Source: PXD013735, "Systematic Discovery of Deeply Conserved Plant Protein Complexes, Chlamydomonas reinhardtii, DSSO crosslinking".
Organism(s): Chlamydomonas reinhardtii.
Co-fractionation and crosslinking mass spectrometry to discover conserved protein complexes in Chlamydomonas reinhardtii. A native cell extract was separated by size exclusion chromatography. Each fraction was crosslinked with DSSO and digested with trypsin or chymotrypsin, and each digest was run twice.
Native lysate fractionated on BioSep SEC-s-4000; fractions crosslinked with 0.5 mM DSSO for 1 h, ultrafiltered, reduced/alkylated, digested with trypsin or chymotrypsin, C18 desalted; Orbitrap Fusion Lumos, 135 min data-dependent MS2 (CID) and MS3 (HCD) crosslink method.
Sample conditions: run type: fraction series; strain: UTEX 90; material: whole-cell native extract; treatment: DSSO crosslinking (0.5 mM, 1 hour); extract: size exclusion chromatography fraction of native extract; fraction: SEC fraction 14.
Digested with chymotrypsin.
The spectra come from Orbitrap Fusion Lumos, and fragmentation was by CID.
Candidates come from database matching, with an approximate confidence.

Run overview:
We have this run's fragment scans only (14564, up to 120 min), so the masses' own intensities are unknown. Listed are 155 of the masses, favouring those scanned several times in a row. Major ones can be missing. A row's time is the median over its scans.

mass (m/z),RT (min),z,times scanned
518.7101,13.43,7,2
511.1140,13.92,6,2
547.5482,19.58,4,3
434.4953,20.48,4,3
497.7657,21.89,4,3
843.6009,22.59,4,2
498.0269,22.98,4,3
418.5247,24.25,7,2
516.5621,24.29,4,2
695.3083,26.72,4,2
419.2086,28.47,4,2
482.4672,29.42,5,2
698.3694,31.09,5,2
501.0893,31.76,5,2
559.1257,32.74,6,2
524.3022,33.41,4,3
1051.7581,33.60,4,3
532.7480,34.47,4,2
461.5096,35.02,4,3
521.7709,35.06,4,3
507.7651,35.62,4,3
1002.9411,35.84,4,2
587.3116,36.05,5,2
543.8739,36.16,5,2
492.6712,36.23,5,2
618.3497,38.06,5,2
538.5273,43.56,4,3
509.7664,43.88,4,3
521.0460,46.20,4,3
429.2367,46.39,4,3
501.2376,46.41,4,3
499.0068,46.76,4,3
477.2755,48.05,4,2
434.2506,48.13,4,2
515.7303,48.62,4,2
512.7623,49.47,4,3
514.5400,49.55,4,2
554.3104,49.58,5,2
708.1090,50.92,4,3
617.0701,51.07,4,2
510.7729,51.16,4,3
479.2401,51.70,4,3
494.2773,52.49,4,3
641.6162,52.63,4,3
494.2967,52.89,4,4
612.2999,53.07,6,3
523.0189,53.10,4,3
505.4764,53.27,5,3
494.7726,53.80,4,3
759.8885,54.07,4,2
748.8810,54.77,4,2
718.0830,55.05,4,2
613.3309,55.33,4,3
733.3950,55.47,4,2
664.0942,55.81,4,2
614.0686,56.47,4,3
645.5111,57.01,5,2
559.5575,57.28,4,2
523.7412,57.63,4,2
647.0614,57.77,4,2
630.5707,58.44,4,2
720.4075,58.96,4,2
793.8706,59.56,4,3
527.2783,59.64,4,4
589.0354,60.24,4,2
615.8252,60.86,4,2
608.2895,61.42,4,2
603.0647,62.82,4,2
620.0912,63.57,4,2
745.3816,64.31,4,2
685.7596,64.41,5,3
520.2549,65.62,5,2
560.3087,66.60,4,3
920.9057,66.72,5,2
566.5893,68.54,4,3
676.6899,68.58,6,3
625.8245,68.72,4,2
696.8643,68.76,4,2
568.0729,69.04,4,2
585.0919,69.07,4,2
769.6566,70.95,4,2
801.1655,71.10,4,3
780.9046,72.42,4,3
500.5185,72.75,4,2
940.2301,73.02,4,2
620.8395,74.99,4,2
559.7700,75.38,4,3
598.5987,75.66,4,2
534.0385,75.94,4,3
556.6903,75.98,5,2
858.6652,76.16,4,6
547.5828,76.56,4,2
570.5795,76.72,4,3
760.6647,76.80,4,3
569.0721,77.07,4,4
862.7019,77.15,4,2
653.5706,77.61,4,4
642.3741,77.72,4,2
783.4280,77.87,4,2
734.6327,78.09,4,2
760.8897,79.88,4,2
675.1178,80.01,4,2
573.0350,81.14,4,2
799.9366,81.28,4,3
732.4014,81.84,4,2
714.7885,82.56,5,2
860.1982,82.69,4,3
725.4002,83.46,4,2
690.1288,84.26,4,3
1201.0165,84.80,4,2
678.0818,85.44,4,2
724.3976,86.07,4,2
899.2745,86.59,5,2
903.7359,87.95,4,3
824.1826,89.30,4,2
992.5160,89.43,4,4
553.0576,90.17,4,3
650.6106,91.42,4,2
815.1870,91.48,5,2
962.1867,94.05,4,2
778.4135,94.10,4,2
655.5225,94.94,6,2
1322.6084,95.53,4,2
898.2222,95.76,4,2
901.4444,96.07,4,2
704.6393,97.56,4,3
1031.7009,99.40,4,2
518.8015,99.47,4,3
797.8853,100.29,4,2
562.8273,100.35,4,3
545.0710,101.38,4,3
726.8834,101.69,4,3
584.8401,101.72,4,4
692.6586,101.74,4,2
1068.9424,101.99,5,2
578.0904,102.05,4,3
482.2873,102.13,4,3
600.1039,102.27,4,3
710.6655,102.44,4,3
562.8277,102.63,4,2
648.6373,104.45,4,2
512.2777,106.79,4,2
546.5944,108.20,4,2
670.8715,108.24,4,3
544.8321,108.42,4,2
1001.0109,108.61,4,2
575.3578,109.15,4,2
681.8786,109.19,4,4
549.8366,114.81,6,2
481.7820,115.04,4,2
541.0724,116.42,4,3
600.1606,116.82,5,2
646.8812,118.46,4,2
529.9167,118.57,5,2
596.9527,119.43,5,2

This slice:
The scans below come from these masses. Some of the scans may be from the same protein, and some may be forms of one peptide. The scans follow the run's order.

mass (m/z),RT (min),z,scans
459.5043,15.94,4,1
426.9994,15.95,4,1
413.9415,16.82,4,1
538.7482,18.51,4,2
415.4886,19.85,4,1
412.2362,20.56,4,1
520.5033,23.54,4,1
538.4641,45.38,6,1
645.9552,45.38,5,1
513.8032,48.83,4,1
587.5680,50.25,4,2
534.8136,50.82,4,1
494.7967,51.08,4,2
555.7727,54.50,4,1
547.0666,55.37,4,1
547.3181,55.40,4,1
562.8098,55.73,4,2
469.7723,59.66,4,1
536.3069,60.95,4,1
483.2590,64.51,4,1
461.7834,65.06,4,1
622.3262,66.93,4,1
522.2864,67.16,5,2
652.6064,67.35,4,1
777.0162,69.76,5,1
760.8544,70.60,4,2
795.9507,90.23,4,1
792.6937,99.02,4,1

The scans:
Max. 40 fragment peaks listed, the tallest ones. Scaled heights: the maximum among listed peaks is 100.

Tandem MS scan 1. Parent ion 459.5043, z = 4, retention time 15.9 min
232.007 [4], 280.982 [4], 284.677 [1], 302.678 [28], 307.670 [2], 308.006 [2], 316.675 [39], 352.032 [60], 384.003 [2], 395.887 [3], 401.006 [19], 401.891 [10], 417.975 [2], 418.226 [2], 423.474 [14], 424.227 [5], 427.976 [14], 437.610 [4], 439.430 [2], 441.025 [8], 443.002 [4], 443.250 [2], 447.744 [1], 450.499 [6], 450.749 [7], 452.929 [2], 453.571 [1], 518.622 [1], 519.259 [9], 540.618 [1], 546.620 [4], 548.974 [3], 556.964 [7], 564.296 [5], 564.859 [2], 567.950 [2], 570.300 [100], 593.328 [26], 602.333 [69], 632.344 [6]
Marked peaks:
m/z 602.333: y11^2
m/z 401.891: y11^3
m/z 519.259: b5
m/z 632.344: b6
m/z 316.675: b6^2
m/z 593.328: y11-H2O^2
m/z 307.670: b6-H2O^2
Suggested sequence: KVSM(+15.99)GLPTTGSVEEKKK
Est. probability: 60%
Other contenders: n/a

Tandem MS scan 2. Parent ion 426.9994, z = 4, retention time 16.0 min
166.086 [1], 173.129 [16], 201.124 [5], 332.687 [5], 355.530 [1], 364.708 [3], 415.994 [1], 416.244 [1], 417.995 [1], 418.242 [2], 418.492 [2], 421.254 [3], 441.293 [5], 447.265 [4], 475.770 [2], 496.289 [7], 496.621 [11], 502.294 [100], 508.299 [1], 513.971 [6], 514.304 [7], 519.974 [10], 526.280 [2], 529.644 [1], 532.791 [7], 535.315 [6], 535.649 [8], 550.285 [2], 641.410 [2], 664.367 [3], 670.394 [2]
Marked peaks:
m/z 166.086: y1
m/z 664.367: y6
m/z 332.687: y6^2
m/z 475.770: y9^2
m/z 532.791: y10^2
m/z 355.530: y10^3
m/z 502.294: y14^3
m/z 535.315: y15^3
m/z 201.124: b2
m/z 641.410: b6
m/z 513.971: b15^3
m/z 550.285: y5-NH3
m/z 496.289: b5-NH3
m/z 173.129: a2
m/z 441.293: GRVK internal
m/z 514.304: b15^3 iso1
m/z 535.649: y15^3 iso1
Suggested sequence: TVGRVKNASKPSVSKF
Est. probability: 90%
Other contenders: n/a

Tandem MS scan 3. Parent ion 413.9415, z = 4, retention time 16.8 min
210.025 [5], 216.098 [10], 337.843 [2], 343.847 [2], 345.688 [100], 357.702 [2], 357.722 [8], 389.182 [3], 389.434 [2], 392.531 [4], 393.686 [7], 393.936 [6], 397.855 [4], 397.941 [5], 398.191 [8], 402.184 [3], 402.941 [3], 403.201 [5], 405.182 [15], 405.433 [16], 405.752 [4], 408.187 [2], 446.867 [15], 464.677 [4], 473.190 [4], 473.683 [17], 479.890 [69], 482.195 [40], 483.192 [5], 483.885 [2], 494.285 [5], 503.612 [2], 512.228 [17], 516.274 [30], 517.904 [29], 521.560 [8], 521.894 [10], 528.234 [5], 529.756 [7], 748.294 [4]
Marked peaks:
m/z 345.688: y6^2
m/z 403.201: y7^2
m/z 397.855: y10^3
m/z 446.867: y11^3
m/z 479.890: y12^3
m/z 517.904: y13^3
m/z 216.098: b2
m/z 482.195: b8^2
m/z 473.190: b8-H2O^2
m/z 473.683: b8-NH3^2
m/z 397.941: prec-CH4SO^4
m/z 398.191: prec-CH4SO^4 iso1
Suggested sequence: TNVM(+15.99)RDDDGRSKGW
Est. probability: 90%
Other contenders: n/a

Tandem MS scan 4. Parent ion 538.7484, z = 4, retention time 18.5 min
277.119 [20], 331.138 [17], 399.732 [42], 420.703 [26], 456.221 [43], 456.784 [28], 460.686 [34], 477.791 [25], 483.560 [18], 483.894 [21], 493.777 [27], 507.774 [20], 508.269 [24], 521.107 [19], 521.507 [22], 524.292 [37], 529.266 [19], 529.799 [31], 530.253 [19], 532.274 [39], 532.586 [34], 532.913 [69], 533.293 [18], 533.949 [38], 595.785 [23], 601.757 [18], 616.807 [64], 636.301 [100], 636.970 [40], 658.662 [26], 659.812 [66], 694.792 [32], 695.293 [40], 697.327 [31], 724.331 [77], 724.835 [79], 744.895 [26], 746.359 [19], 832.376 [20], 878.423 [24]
Marked peaks:
m/z 636.301: y6
m/z 616.807: y11^2
m/z 746.359: y13^2
m/z 331.138: b6^2
m/z 460.686: b8^2
m/z 601.757: b11^2
m/z 694.792: b12^2
m/z 695.293: b12^2 iso1
Suggested sequence: HAEHGEVC(+57.02)PANWKPGSKTM(+15.99)
Est. probability: 85%
Other contenders: n/a

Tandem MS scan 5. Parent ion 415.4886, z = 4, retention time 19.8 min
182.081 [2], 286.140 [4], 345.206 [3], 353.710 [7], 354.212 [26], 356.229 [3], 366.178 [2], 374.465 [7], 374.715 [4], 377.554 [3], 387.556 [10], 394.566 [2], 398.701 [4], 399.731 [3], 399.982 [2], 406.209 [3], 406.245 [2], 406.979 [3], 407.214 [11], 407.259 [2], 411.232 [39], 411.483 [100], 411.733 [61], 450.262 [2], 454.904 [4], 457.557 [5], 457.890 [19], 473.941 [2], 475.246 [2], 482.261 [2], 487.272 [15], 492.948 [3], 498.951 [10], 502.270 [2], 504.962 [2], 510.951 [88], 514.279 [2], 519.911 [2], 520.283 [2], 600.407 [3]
Marked peaks:
m/z 387.556: y10^3
m/z 487.272: y13^3
m/z 510.951: y14^3
m/z 406.245: b7^2
m/z 482.261: b5-NH3
m/z 411.232: prec-NH3^4
Suggested sequence: KAAVERRPELSKAGF
Est. probability: 85%
Other contenders: n/a

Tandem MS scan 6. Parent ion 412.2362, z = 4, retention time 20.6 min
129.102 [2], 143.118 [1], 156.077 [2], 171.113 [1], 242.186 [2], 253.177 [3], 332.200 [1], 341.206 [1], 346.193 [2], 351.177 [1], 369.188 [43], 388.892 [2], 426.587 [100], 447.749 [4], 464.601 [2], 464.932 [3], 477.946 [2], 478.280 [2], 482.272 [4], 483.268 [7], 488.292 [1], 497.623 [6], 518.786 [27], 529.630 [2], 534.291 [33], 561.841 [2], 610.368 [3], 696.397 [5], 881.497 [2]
Marked peaks:
m/z 156.077: y1
m/z 447.749: y9^2
m/z 483.268: y10^2
m/z 518.786: y11^2
m/z 346.193: y11^3
m/z 388.892: y12^3
m/z 426.587: y13^3
m/z 464.932: y14^3
m/z 369.188: b3
m/z 482.272: b4
m/z 610.368: b5
m/z 341.206: b6^2
m/z 696.397: b14^2
m/z 464.601: b14^3
m/z 497.623: b15^3
m/z 351.177: b3-H2O
m/z 332.200: b6-H2O^2
m/z 143.118: AV-CO internal
m/z 171.113: AV internal
m/z 242.186: LK internal
Suggested sequence: RPDLKAAAQARAAAVH
Est. probability: 99%
Other contenders: n/a

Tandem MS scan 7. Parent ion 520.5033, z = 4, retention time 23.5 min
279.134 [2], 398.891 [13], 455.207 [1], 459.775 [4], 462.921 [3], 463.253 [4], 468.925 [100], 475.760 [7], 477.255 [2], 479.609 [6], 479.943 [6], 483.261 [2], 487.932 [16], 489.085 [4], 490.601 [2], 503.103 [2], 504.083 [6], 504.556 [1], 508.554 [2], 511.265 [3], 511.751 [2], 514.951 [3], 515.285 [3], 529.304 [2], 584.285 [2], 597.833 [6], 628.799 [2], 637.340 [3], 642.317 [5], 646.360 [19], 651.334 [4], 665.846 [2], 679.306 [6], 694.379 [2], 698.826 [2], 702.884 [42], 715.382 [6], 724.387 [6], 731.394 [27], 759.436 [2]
Marked peaks:
m/z 584.285: y4
m/z 628.799: y10^2
m/z 698.826: b14^2
m/z 511.751: y8-H2O^2
Suggested sequence: AGNHTLASASEKDNVVRM(+15.99)Y
Est. probability: 60%
Other contenders: n/a

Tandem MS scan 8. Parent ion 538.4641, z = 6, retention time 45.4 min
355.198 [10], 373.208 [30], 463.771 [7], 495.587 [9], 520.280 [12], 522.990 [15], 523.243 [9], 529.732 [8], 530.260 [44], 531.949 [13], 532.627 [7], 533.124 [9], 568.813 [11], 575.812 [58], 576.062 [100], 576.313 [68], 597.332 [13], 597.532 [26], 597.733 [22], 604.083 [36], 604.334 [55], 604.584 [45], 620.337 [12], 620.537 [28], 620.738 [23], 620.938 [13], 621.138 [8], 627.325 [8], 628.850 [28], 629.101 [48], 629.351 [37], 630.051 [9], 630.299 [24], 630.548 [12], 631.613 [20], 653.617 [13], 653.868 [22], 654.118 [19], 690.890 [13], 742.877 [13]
Marked peaks:
m/z 568.813: y11^2
m/z 463.771: b8^2
Suggested sequence: KDNKEVVLPPISNRREVDFGPGVGRKGVY
Est. probability: 60%
Other contenders: n/a

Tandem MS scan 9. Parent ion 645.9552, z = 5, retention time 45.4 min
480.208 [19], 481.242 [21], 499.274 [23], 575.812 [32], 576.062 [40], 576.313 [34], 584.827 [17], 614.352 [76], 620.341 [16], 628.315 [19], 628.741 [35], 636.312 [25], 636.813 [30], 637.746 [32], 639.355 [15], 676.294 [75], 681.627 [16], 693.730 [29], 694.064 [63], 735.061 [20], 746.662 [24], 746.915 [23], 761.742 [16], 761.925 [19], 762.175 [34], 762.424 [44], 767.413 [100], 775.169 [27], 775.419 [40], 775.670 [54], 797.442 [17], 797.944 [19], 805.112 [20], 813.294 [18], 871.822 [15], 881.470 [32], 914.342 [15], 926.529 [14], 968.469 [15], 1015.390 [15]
Marked peaks:
m/z 735.061: y20^3
m/z 767.413: y21^3
m/z 805.112: y22^3
m/z 620.341: y28^5
m/z 926.529: b8
Suggested sequence: KDNKEVVLPPISNRREVDFGPGVGRKGVY
Est. probability: 60%
Other contenders: n/a

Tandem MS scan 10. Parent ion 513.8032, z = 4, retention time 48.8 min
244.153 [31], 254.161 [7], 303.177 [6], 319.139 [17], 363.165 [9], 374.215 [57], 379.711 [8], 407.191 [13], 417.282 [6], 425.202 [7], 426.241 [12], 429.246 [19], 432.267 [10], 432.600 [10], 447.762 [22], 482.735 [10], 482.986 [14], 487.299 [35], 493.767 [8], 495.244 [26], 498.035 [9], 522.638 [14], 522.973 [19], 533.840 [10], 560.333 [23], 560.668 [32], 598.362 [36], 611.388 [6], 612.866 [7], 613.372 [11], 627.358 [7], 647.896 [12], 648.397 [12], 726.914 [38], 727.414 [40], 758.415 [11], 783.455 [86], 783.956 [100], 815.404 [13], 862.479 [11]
Marked peaks:
m/z 303.177: y2
m/z 374.215: y3
m/z 487.299: y4
m/z 244.153: y4^2
m/z 533.840: y10^2
m/z 598.362: y11^2
m/z 647.896: y12^2
m/z 432.267: y12^3
m/z 758.415: b7
m/z 379.711: b7^2
m/z 429.246: b8^2
m/z 493.767: b9^2
m/z 726.914: b14^2
m/z 783.455: b15^2
m/z 522.638: b15^3
m/z 560.333: b16^3
m/z 432.600: y12^3 iso1
m/z 522.973: b15^3 iso1
m/z 560.668: b16^3 iso1
m/z 648.397: y12^2 iso1
m/z 727.414: b14^2 iso1
m/z 783.956: b15^2 iso1
Suggested sequence: TNVRSSLVEIKAPGIIARQ
Est. probability: 90%
Other contenders: n/a

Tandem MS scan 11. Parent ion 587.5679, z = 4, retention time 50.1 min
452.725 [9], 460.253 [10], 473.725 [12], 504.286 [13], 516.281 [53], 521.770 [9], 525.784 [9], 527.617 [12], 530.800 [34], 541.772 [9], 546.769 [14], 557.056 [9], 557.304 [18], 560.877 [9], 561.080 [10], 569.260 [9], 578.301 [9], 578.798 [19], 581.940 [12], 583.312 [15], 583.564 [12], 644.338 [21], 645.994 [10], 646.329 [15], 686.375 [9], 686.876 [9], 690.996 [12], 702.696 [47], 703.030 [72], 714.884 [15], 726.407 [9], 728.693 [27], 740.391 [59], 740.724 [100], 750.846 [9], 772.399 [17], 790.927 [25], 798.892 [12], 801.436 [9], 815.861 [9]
Marked peaks:
m/z 530.800: y9^2
m/z 686.375: y12^2
m/z 714.884: y13^2
m/z 772.399: y14^2
m/z 645.994: y18^3
m/z 702.696: y20^3
m/z 740.391: y21^3
m/z 460.253: b9^2
m/z 644.338: b13^2
m/z 583.312: prec-NH3^4
m/z 583.564: prec-NH3^4 iso1
m/z 646.329: y18^3 iso1
m/z 686.876: y12^2 iso1
m/z 703.030: y20^3 iso1
m/z 740.724: y21^3 iso1
Suggested sequence: KLAVSAPHDGPVDGLPRIADRY
Est. probability: 90%
Other contenders: n/a

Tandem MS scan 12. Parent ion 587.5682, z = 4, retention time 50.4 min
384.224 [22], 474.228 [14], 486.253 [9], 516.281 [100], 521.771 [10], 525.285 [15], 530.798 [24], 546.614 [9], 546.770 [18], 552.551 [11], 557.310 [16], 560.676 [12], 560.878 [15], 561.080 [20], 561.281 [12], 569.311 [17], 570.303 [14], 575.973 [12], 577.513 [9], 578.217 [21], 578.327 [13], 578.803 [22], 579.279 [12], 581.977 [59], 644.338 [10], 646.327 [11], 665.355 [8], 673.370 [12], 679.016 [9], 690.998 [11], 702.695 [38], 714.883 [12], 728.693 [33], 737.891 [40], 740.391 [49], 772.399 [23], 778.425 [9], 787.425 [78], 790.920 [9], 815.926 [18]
Same precursor as scan 11 and at about the same time. The peaks in common include that scan's b13^2, y9^2, y13^2, y14^2, y20^3 and y21^3.
Marked peaks:
m/z 530.798: y9^2
m/z 714.883: y13^2
m/z 772.399: y14^2
m/z 679.016: y19^3
m/z 702.695: y20^3
m/z 740.391: y21^3
m/z 644.338: b13^2
Suggested sequence: KLAVSAPHDGPVDGLPRIADRY
Est. probability: 90%
Other contenders: n/a

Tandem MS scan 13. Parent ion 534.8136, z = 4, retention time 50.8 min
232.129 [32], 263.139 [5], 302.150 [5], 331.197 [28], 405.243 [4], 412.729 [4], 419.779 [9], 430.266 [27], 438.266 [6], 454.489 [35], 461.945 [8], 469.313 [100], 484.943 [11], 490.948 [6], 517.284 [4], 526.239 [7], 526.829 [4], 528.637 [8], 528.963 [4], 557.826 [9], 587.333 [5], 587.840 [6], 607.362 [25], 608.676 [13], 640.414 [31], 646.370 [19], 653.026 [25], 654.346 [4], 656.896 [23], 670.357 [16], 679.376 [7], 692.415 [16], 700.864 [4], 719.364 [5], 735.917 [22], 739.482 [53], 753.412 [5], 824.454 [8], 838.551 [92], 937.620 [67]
Marked peaks:
m/z 557.826: y9^2
m/z 607.362: y10^2
m/z 405.243: y10^3
m/z 656.896: y11^2
m/z 438.266: y11^3
m/z 692.415: y12^2
m/z 461.945: y12^3
m/z 608.676: y16^3
m/z 646.370: y17^3
m/z 654.346: b6
m/z 753.412: b7
m/z 824.454: b8
m/z 412.729: b8^2
Suggested sequence: AKLPEDVAVVEHPPRRLPL
Est. probability: 90%
Other contenders: n/a

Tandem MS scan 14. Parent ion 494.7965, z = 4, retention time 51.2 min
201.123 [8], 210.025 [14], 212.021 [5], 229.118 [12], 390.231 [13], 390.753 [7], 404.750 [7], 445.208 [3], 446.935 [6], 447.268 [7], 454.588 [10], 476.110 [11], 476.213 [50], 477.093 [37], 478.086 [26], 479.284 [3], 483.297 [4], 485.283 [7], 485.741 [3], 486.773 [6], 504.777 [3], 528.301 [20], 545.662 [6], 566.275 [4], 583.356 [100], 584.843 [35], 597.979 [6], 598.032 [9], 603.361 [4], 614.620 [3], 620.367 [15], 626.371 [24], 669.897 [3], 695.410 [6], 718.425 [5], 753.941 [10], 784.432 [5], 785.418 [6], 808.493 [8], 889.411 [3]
Marked peaks:
m/z 528.301: y9^2
m/z 584.843: y10^2
m/z 390.231: y10^3
m/z 669.897: y12^2
m/z 446.935: y12^3
m/z 718.425: y13^2
m/z 479.284: y13^3
m/z 753.941: y14^2
m/z 545.662: y15^3
m/z 583.356: y16^3
m/z 626.371: y17^3
m/z 229.118: b2
m/z 695.410: b7
m/z 808.493: b8
m/z 404.750: b8^2
m/z 201.123: a2
m/z 447.268: y12^3 iso1
Suggested sequence: VEIKAPGIIARQSVREPL
Est. probability: 99%
Other contenders: n/a

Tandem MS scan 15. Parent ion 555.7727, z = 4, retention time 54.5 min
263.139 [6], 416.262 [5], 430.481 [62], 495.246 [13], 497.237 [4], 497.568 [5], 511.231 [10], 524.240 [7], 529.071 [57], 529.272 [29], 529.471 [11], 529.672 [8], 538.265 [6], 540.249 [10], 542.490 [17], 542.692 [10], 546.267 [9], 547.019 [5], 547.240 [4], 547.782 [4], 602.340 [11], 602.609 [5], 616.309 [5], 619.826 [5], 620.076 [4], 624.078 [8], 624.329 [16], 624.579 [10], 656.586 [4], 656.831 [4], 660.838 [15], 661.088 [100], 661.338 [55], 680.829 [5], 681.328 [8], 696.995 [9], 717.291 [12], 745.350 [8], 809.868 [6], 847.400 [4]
Marked peaks:
m/z 416.262: y3
m/z 602.340: y4
m/z 495.246: y7^2
m/z 616.309: b11^2
m/z 680.829: b12^2
m/z 745.350: b13^2
m/z 497.237: b13^3
m/z 809.868: b14^2
m/z 540.249: b14^3
m/z 696.995: b17^3
m/z 497.568: b13^3 iso1
m/z 681.328: b12^2 iso1
Suggested sequence: KAQADKEQQGFEEEWRQL
Est. probability: 90%
Other contenders: n/a

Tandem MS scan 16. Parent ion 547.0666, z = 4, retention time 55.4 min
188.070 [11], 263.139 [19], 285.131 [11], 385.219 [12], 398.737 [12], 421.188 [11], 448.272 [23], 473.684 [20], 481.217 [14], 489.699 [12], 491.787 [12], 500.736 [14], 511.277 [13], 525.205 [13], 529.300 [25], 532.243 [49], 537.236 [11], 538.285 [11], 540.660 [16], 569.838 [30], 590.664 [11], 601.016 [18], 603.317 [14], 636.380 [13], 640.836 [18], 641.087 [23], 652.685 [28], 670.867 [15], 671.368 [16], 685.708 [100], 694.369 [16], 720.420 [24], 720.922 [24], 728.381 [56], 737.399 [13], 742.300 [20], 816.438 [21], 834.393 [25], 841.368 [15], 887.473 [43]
Marked peaks:
m/z 601.016: y16^3
m/z 385.219: b3
m/z 636.380: b17^3
Suggested sequence: RLDDKSLNQVVGIKRLAPY
Est. probability: 60%
Other contenders: n/a

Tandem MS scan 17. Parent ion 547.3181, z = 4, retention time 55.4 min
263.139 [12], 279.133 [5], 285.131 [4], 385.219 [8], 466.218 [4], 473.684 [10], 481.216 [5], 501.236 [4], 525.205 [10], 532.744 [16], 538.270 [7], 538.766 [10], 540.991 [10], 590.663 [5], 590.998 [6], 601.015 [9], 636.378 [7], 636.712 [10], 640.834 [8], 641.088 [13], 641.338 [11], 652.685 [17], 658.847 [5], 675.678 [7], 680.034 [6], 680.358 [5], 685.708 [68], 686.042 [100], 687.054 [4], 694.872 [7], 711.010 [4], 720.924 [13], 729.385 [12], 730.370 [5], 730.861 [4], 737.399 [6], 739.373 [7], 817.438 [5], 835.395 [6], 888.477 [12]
Marked peaks: no assignments
Suggested sequence: unknown

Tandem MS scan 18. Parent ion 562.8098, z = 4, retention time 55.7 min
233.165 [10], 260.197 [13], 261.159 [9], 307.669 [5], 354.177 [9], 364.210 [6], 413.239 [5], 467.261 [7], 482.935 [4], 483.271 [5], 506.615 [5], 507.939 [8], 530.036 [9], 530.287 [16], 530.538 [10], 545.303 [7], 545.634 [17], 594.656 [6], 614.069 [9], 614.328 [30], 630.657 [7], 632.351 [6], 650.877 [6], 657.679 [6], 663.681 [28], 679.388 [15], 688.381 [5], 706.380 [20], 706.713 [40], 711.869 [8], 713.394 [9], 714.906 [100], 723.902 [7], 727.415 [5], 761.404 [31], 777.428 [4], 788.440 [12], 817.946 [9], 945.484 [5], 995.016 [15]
Marked peaks:
m/z 260.197: y2
m/z 688.381: b13^2
m/z 723.902: b14^2
m/z 482.935: b14^3
m/z 506.615: b15^3
m/z 945.484: b19^2
m/z 630.657: b19^3
m/z 995.016: b20^2
m/z 663.681: b20^3
m/z 706.380: b21^3
m/z 483.271: b14^3 iso1
m/z 706.713: b21^3 iso1
Suggested sequence: KYSGLVNAKTVDVAADGEAVKL
Est. probability: 90%
Other contenders: n/a

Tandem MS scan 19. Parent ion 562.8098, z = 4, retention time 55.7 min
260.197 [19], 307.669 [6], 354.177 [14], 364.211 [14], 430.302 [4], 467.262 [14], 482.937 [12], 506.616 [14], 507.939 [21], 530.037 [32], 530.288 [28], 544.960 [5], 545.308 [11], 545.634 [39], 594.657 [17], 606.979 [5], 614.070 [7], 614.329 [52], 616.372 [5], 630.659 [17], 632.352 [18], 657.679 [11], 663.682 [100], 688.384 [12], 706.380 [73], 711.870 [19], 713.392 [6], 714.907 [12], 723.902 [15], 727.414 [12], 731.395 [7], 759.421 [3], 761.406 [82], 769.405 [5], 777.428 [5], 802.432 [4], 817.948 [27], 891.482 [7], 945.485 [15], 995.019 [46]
Same precursor as scan 18 and at about the same time. The peaks in common include that scan's b14^3, b15^3, b19^2, b19^3, b20^2, b20^3, b21^3 and y2.
Marked peaks:
m/z 260.197: y2
m/z 430.302: y4
m/z 616.372: y6
m/z 731.395: y7
m/z 802.432: y8
m/z 688.384: b13^2
m/z 723.902: b14^2
m/z 482.937: b14^3
m/z 759.421: b15^2
m/z 506.616: b15^3
m/z 544.960: b16^3
m/z 606.979: b18^3
m/z 945.485: b19^2
m/z 630.659: b19^3
m/z 995.019: b20^2
m/z 663.682: b20^3
m/z 706.380: b21^3
Suggested sequence: KYSGLVNAKTVDVAADGEAVKL
Est. probability: 90%
Other contenders: n/a

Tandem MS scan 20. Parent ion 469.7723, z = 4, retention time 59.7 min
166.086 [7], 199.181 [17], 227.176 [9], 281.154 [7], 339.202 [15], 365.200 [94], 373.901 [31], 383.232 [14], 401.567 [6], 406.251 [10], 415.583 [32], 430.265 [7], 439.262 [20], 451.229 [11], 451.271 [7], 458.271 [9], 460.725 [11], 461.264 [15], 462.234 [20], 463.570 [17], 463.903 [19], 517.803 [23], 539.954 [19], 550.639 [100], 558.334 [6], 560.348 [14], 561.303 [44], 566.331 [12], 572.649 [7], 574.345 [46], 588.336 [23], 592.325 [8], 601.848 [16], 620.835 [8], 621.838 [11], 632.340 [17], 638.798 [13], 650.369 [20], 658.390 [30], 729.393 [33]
Marked peaks:
m/z 462.234: y3
m/z 561.303: y4
m/z 281.154: y4^2
m/z 632.340: y5
m/z 729.393: y6
m/z 365.200: y6^2
m/z 650.369: y11^2
m/z 550.639: y14^3
m/z 588.336: y15^3
m/z 227.176: b2
m/z 461.264: b8^2
m/z 517.803: b9^2
m/z 574.345: b10^2
m/z 383.232: b10^3
m/z 415.583: b11^3
m/z 658.390: b12^2
m/z 439.262: b12^3
m/z 199.181: a2
Suggested sequence: LINHVSEKLIPAVKEW
Est. probability: 99%
Other contenders: n/a

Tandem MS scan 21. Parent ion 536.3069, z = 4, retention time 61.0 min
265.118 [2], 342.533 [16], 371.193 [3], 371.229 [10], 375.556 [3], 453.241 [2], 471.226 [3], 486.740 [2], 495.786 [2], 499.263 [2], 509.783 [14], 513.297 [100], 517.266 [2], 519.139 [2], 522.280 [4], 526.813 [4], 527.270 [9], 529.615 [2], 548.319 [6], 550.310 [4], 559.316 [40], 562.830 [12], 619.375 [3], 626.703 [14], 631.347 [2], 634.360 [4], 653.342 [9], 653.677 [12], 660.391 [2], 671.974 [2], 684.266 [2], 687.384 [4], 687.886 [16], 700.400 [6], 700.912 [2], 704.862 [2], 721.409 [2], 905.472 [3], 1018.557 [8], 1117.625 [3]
Marked peaks:
m/z 513.297: y9^2
m/z 342.533: y9^3
m/z 562.830: y10^2
m/z 375.556: y10^3
m/z 619.375: y11^2
m/z 626.703: y18^3
m/z 660.391: y19^3
m/z 265.118: b2
m/z 905.472: b9
m/z 453.241: b9^2
m/z 1018.557: b10
m/z 509.783: b10^2
m/z 1117.625: b11
m/z 559.316: b11^2
m/z 550.310: b11-H2O^2
Suggested sequence: YTGVKAVDALVPIGRGQREL
Est. probability: 90%
Other contenders: n/a

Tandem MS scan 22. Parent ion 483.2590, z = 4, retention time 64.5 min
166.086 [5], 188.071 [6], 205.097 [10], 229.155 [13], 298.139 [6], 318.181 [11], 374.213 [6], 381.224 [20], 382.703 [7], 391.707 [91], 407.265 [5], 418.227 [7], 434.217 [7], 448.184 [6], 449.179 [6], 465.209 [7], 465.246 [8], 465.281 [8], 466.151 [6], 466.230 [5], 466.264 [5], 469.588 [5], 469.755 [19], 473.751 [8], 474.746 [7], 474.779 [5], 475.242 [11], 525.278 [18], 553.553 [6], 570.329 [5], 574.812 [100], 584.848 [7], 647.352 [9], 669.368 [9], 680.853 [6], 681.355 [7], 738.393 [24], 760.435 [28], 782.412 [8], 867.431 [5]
Marked peaks:
m/z 166.086: y1
m/z 407.265: y3
m/z 570.329: y4
m/z 782.412: y6
m/z 391.707: y6^2
m/z 469.755: y8^2
m/z 525.278: b5
m/z 574.812: b11^2
m/z 680.853: b13^2
m/z 382.703: y6-H2O^2
m/z 681.355: b13^2 iso1
Suggested sequence: GRPVDPVRDGVPDYLKF
Est. probability: 90%
Other contenders: n/a

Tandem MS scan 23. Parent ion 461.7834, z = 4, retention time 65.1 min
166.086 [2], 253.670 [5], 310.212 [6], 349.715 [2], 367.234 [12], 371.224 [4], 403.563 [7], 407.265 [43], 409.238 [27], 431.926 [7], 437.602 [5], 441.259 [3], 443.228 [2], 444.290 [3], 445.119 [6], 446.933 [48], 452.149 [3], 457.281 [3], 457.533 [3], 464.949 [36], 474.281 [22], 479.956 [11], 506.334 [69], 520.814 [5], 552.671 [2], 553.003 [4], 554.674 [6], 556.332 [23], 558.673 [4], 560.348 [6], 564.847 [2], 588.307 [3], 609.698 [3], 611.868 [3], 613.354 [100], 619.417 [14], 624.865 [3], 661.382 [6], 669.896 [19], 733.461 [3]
Marked peaks:
m/z 166.086: y1
m/z 407.265: y3
m/z 506.334: y4
m/z 253.670: y4^2
m/z 619.417: y5
m/z 310.212: y5^2
m/z 733.461: y6
m/z 367.234: y6^2
m/z 558.673: y15^3
m/z 520.814: b10^2
m/z 556.332: b11^2
m/z 371.224: b11^3
m/z 613.354: b12^2
m/z 409.238: b12^3
m/z 669.896: b13^2
m/z 446.933: b13^3
m/z 479.956: b14^3
m/z 560.348: b16^3
m/z 661.382: b13-NH3^2
m/z 457.281: prec-H2O^4
m/z 457.533: prec-H2O^4 iso1
Suggested sequence: VAIGQKRSTVANLVKLF
Est. probability: 90%
Other contenders: n/a

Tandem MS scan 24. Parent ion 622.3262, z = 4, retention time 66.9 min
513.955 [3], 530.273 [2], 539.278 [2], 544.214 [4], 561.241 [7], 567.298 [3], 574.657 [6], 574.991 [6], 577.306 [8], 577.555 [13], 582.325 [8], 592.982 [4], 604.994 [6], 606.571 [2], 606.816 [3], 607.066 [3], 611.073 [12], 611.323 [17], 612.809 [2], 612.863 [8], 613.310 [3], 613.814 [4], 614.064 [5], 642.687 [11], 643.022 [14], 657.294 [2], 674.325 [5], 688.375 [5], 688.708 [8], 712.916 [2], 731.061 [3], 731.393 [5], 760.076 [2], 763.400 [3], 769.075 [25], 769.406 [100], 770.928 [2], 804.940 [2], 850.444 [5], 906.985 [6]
Marked peaks:
m/z 561.241: y4
m/z 674.325: y5
m/z 712.916: b14^2
m/z 513.955: b15^3
m/z 850.444: b16^2
m/z 567.298: b16^3
m/z 906.985: b17^2
m/z 604.994: b17^3
m/z 642.687: b18^3
m/z 688.375: b19^3
m/z 731.061: b20^3
m/z 769.075: b21^3
m/z 544.214: y4-NH3
m/z 657.294: y5-NH3
m/z 643.022: b18^3 iso1
m/z 688.708: b19^3 iso1
m/z 731.393: b20^3 iso1
Suggested sequence: IIGDRQTGKTAVALDC(+57.02)ILHQNY
Est. probability: 90%
Other contenders: n/a

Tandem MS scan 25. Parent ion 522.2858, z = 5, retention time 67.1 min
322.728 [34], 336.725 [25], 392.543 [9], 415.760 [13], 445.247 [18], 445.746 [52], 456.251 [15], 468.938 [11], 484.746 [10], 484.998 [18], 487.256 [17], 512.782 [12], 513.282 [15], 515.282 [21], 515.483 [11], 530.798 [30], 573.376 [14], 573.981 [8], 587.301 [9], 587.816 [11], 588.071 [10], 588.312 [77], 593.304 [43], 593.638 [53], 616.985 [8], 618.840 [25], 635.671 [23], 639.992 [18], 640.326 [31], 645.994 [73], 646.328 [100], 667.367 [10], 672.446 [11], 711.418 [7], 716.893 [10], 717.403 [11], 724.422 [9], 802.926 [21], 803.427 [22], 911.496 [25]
Marked peaks:
m/z 445.746: y7^2
m/z 530.798: y9^2
m/z 588.312: y10^2
m/z 392.543: y10^3
m/z 593.304: y16^3
m/z 616.985: y17^3
m/z 645.994: y18^3
m/z 573.376: b5
m/z 672.446: b6
m/z 336.725: b6^2
m/z 415.760: b8^2
m/z 618.840: b12^2
m/z 667.367: b13^2
m/z 445.247: b13^3
m/z 802.926: b16^2
m/z 593.638: y16^3 iso1
m/z 646.328: y18^3 iso1
m/z 803.427: b16^2 iso1
Suggested sequence: FLKLAVSAPHDGPVDGLPRIADRY
Est. probability: 90%
Other contenders: n/a

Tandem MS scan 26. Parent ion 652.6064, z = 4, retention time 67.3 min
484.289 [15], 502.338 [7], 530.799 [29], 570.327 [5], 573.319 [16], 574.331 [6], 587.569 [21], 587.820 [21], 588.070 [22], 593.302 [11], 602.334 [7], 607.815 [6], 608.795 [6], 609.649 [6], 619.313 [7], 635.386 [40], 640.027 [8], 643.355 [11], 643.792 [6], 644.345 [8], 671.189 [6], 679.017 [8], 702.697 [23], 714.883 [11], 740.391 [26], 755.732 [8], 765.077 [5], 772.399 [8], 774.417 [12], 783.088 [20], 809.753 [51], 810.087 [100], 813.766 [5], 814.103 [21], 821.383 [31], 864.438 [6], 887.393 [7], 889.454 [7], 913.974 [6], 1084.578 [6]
Relative to scan 12, this peptide measures about 260.15 Da heavier. Recurring here: scan 12's y9^2, y13^2, y14^2, y19^3, y20^3 and y21^3. Shifted by that mass, divided by the ion's charge: that scan's b13^2 to 774.417 (b15^2 here).
Marked peaks:
m/z 530.799: y9^2
m/z 714.883: y13^2
m/z 772.399: y14^2
m/z 889.454: y16^2
m/z 593.302: y16^3
m/z 679.017: y19^3
m/z 702.697: y20^3
m/z 740.391: y21^3
m/z 783.088: y22^3
m/z 587.569: y22^4
m/z 502.338: b4
m/z 774.417: b15^2
m/z 573.319: b17^3
m/z 587.820: y22^4 iso1
m/z 588.070: y22^4 iso2
Suggested sequence: FLKLAVSAPHDGPVDGLPRIADRY
Est. probability: 90%
Other contenders: n/a

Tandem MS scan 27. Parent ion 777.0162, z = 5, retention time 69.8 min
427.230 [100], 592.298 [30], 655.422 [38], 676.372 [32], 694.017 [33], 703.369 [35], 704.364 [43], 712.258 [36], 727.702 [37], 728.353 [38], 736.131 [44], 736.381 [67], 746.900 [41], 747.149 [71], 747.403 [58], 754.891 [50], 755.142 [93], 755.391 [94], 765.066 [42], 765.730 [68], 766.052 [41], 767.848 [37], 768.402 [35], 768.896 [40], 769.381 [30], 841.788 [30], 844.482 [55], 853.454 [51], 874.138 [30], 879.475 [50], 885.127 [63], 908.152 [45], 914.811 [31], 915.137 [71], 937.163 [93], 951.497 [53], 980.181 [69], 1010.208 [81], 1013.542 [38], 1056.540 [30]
Marked peaks:
m/z 853.454: y7
m/z 427.230: y7^2
m/z 908.152: y24^3
m/z 937.163: y25^3
m/z 980.181: y26^3
m/z 844.482: b8
m/z 1010.208: b28^3
Suggested sequence: TGKTITLEVESSDTIENVKAKIQDKEGIPPDQQRL
Est. probability: 60%
Other contenders: n/a

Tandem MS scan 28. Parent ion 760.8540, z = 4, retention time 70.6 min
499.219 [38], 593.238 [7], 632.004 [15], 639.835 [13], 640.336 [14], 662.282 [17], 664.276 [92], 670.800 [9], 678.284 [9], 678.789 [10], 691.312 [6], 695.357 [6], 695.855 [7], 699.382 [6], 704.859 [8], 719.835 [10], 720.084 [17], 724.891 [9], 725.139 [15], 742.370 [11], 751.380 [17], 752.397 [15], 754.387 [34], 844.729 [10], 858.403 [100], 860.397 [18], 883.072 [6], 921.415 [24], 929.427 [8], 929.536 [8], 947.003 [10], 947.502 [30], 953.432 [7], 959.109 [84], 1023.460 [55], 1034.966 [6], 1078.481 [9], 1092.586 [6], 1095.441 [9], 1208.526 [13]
Marked peaks:
m/z 1034.966: y17^2
m/z 1078.481: y18^2
m/z 699.382: b7
m/z 844.729: b23^3
m/z 883.072: b24^3
m/z 921.415: b25^3
m/z 959.109: b26^3
Suggested sequence: RSIDAGVDASDDQQDITRGREM(+15.99)VDDLF
Est. probability: 90%
Other contenders: n/a

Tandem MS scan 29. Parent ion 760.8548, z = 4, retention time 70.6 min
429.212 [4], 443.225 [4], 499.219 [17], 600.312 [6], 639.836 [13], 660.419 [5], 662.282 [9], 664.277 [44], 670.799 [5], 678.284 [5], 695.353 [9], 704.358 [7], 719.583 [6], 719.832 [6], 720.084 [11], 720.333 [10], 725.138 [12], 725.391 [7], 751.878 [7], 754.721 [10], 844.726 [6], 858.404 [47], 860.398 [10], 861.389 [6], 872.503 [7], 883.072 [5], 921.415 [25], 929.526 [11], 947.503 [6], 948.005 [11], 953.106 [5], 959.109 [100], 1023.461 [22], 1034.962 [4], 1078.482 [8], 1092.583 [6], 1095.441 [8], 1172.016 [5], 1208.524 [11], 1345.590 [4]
The same precursor as scan 28 and at about the same time. The peaks in common include scan 28's b23^3, b24^3, b25^3, b26^3, y17^2 and y18^2.
Marked peaks:
m/z 1034.962: y17^2
m/z 1078.482: y18^2
m/z 600.312: b6
m/z 443.225: b9^2
m/z 844.726: b23^3
m/z 883.072: b24^3
m/z 921.415: b25^3
m/z 959.109: b26^3
Suggested sequence: RSIDAGVDASDDQQDITRGREM(+15.99)VDDLF
Est. probability: 90%
Other contenders: n/a

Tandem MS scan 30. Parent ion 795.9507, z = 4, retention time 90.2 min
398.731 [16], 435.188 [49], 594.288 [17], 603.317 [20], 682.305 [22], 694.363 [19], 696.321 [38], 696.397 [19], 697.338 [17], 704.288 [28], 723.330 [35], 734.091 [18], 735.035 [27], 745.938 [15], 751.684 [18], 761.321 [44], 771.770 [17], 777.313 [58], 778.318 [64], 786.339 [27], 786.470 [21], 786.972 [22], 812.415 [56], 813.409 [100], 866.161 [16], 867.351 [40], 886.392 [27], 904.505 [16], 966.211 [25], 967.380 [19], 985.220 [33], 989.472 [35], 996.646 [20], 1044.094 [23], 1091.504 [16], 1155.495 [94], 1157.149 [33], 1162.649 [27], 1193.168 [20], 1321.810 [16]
Marked peaks:
m/z 398.731: y8^2
m/z 1157.149: y24^2
m/z 771.770: y24^3
m/z 1044.094: b21^2
m/z 696.397: b21^3
m/z 734.091: b22^3
m/z 1193.168: b24^2
Suggested sequence: RTGQIVNVPVGPGTLGRVVDALGQPIDGKGPL
Est. probability: 45%
Other contenders: ERAPMNHVYRLIRKKELQLQMRKRS - 10%
The evidence is split between these peptides.

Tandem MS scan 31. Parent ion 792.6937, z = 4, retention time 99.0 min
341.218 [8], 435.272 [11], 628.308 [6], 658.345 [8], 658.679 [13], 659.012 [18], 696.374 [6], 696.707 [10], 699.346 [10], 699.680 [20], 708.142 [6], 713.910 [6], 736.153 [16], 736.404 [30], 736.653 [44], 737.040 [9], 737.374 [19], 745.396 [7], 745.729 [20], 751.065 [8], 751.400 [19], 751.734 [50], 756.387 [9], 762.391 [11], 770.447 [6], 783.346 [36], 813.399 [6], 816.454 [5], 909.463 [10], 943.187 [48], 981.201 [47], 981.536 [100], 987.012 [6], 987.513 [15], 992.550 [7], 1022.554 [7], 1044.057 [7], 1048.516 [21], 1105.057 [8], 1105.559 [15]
Marked peaks:
m/z 713.910: y13^2
m/z 770.447: y14^2
m/z 943.187: y26^3
m/z 981.201: y27^3
m/z 736.153: y27^4
m/z 341.218: b3
m/z 736.404: y27^4 iso1
m/z 736.653: y27^4 iso2
m/z 981.536: y27^3 iso1
Suggested sequence: IINPQGVVQHVTINDLPIGRSVDEALRTL
Est. probability: 60%
Other contenders: n/a

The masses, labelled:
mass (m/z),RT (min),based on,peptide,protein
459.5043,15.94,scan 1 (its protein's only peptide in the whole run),KVSM(+15.99)GLPTTGSVEEKKK (uncertain),"CR057 protein (Q84X74), if the peptide is right (rests on one peptide)"
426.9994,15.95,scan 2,TVGRVKNASKPSVSKF,Ribosomal eL28/Mak16 domain-containing protein (A0A2K3D7C4)
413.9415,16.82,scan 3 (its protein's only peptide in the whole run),TNVM(+15.99)RDDDGRSKGW,GBP1 (rests on one peptide)
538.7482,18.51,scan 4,HAEHGEVC(+57.02)PANWKPGSKTM(+15.99),thioredoxin-dependent peroxiredoxin (A0A2K3CRX7)
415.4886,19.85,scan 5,KAAVERRPELSKAGF,Saccharopine dehydrogenase NADP binding domain-containing protein (A8JF72)
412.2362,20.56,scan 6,RPDLKAAAQARAAAVH,Ribosomal eL28/Mak16 domain-containing protein (A0A2K3D7C4)
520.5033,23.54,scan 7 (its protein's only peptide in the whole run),AGNHTLASASEKDNVVRM(+15.99)Y (uncertain),"Uncharacterized protein (A0A2K3DGM1), if the peptide is right (rests on one peptide)"
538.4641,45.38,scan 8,KDNKEVVLPPISNRREVDFGPGVGRKGVY (uncertain),"Saccharopine dehydrogenase NADP binding domain-containing protein (A8JF72), if the peptide is right"
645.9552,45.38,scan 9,KDNKEVVLPPISNRREVDFGPGVGRKGVY (uncertain),"Saccharopine dehydrogenase NADP binding domain-containing protein (A8JF72), if the peptide is right"
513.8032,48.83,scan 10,TNVRSSLVEIKAPGIIARQ,atpA
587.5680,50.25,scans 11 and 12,KLAVSAPHDGPVDGLPRIADRY,Sulfatase N-terminal domain-containing protein (A0A2K3DUM3)
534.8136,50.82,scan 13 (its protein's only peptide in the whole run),AKLPEDVAVVEHPPRRLPL,Peptidase S49 domain-containing protein (A0A2K3DN59) (rests on one peptide)
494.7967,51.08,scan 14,VEIKAPGIIARQSVREPL,atpA
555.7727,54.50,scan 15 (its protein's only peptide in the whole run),KAQADKEQQGFEEEWRQL,ODA1 (rests on one peptide)
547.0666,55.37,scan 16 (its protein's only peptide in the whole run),RLDDKSLNQVVGIKRLAPY (uncertain),"Kri1-like C-terminal domain-containing protein (A0A2K3DAJ4), if the peptide is right (rests on one peptide)"
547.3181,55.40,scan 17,not assigned,-
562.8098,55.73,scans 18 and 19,KYSGLVNAKTVDVAADGEAVKL,Ribosomal eL28/Mak16 domain-containing protein (A0A2K3D7C4)
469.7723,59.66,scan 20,LINHVSEKLIPAVKEW,atpA
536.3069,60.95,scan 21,YTGVKAVDALVPIGRGQREL,atpA
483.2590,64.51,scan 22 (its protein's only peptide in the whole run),GRPVDPVRDGVPDYLKF,Uncharacterized protein (A0A2K3DGY3) (rests on one peptide)
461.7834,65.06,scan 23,VAIGQKRSTVANLVKLF,atpA
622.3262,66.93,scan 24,IIGDRQTGKTAVALDC(+57.02)ILHQNY,atpA
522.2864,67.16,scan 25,FLKLAVSAPHDGPVDGLPRIADRY,Sulfatase N-terminal domain-containing protein (A0A2K3DUM3)
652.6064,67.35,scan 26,FLKLAVSAPHDGPVDGLPRIADRY,Sulfatase N-terminal domain-containing protein (A0A2K3DUM3)
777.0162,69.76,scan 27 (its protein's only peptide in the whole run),TGKTITLEVESSDTIENVKAKIQDKEGIPPDQQRL (uncertain),"UBI1, if the peptide is right (rests on one peptide)"
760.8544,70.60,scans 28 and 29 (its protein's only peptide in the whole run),RSIDAGVDASDDQQDITRGREM(+15.99)VDDLF,"Ribulose bisphosphate carboxylase/oxygenase activase, chloroplastic (P23489) (rests on one peptide)"
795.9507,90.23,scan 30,RTGQIVNVPVGPGTLGRVVDALGQPIDGKGPL (only a guess),"atpA, if the peptide is right"
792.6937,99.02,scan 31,IINPQGVVQHVTINDLPIGRSVDEALRTL (uncertain),"thioredoxin-dependent peroxiredoxin (A0A2K3CRX7), if the peptide is right"

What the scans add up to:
- Scans 2, 6, 18 and 19: 3 peptides of Ribosomal eL28/Mak16 domain-containing protein (CHLRE_11g467578v5, A0A2K3D7C4). These scans cover residues 40-77 and 100-115 of its 126 residues.
- Scans 10, 14, 20, 21, 23 and 24: 6 peptides of ATP synthase subunit alpha (atpA, Q96550). These scans cover residues 65-80, 185-251 and 267-283 of its 569 residues. Scan 30 may belong here too.
- Scans 11, 12, 25 and 26: 2 peptides of Sulfatase N-terminal domain-containing protein (CHLRE_04g226050v5, A0A2K3DUM3). These scans cover residues 179-202 of its 734 residues.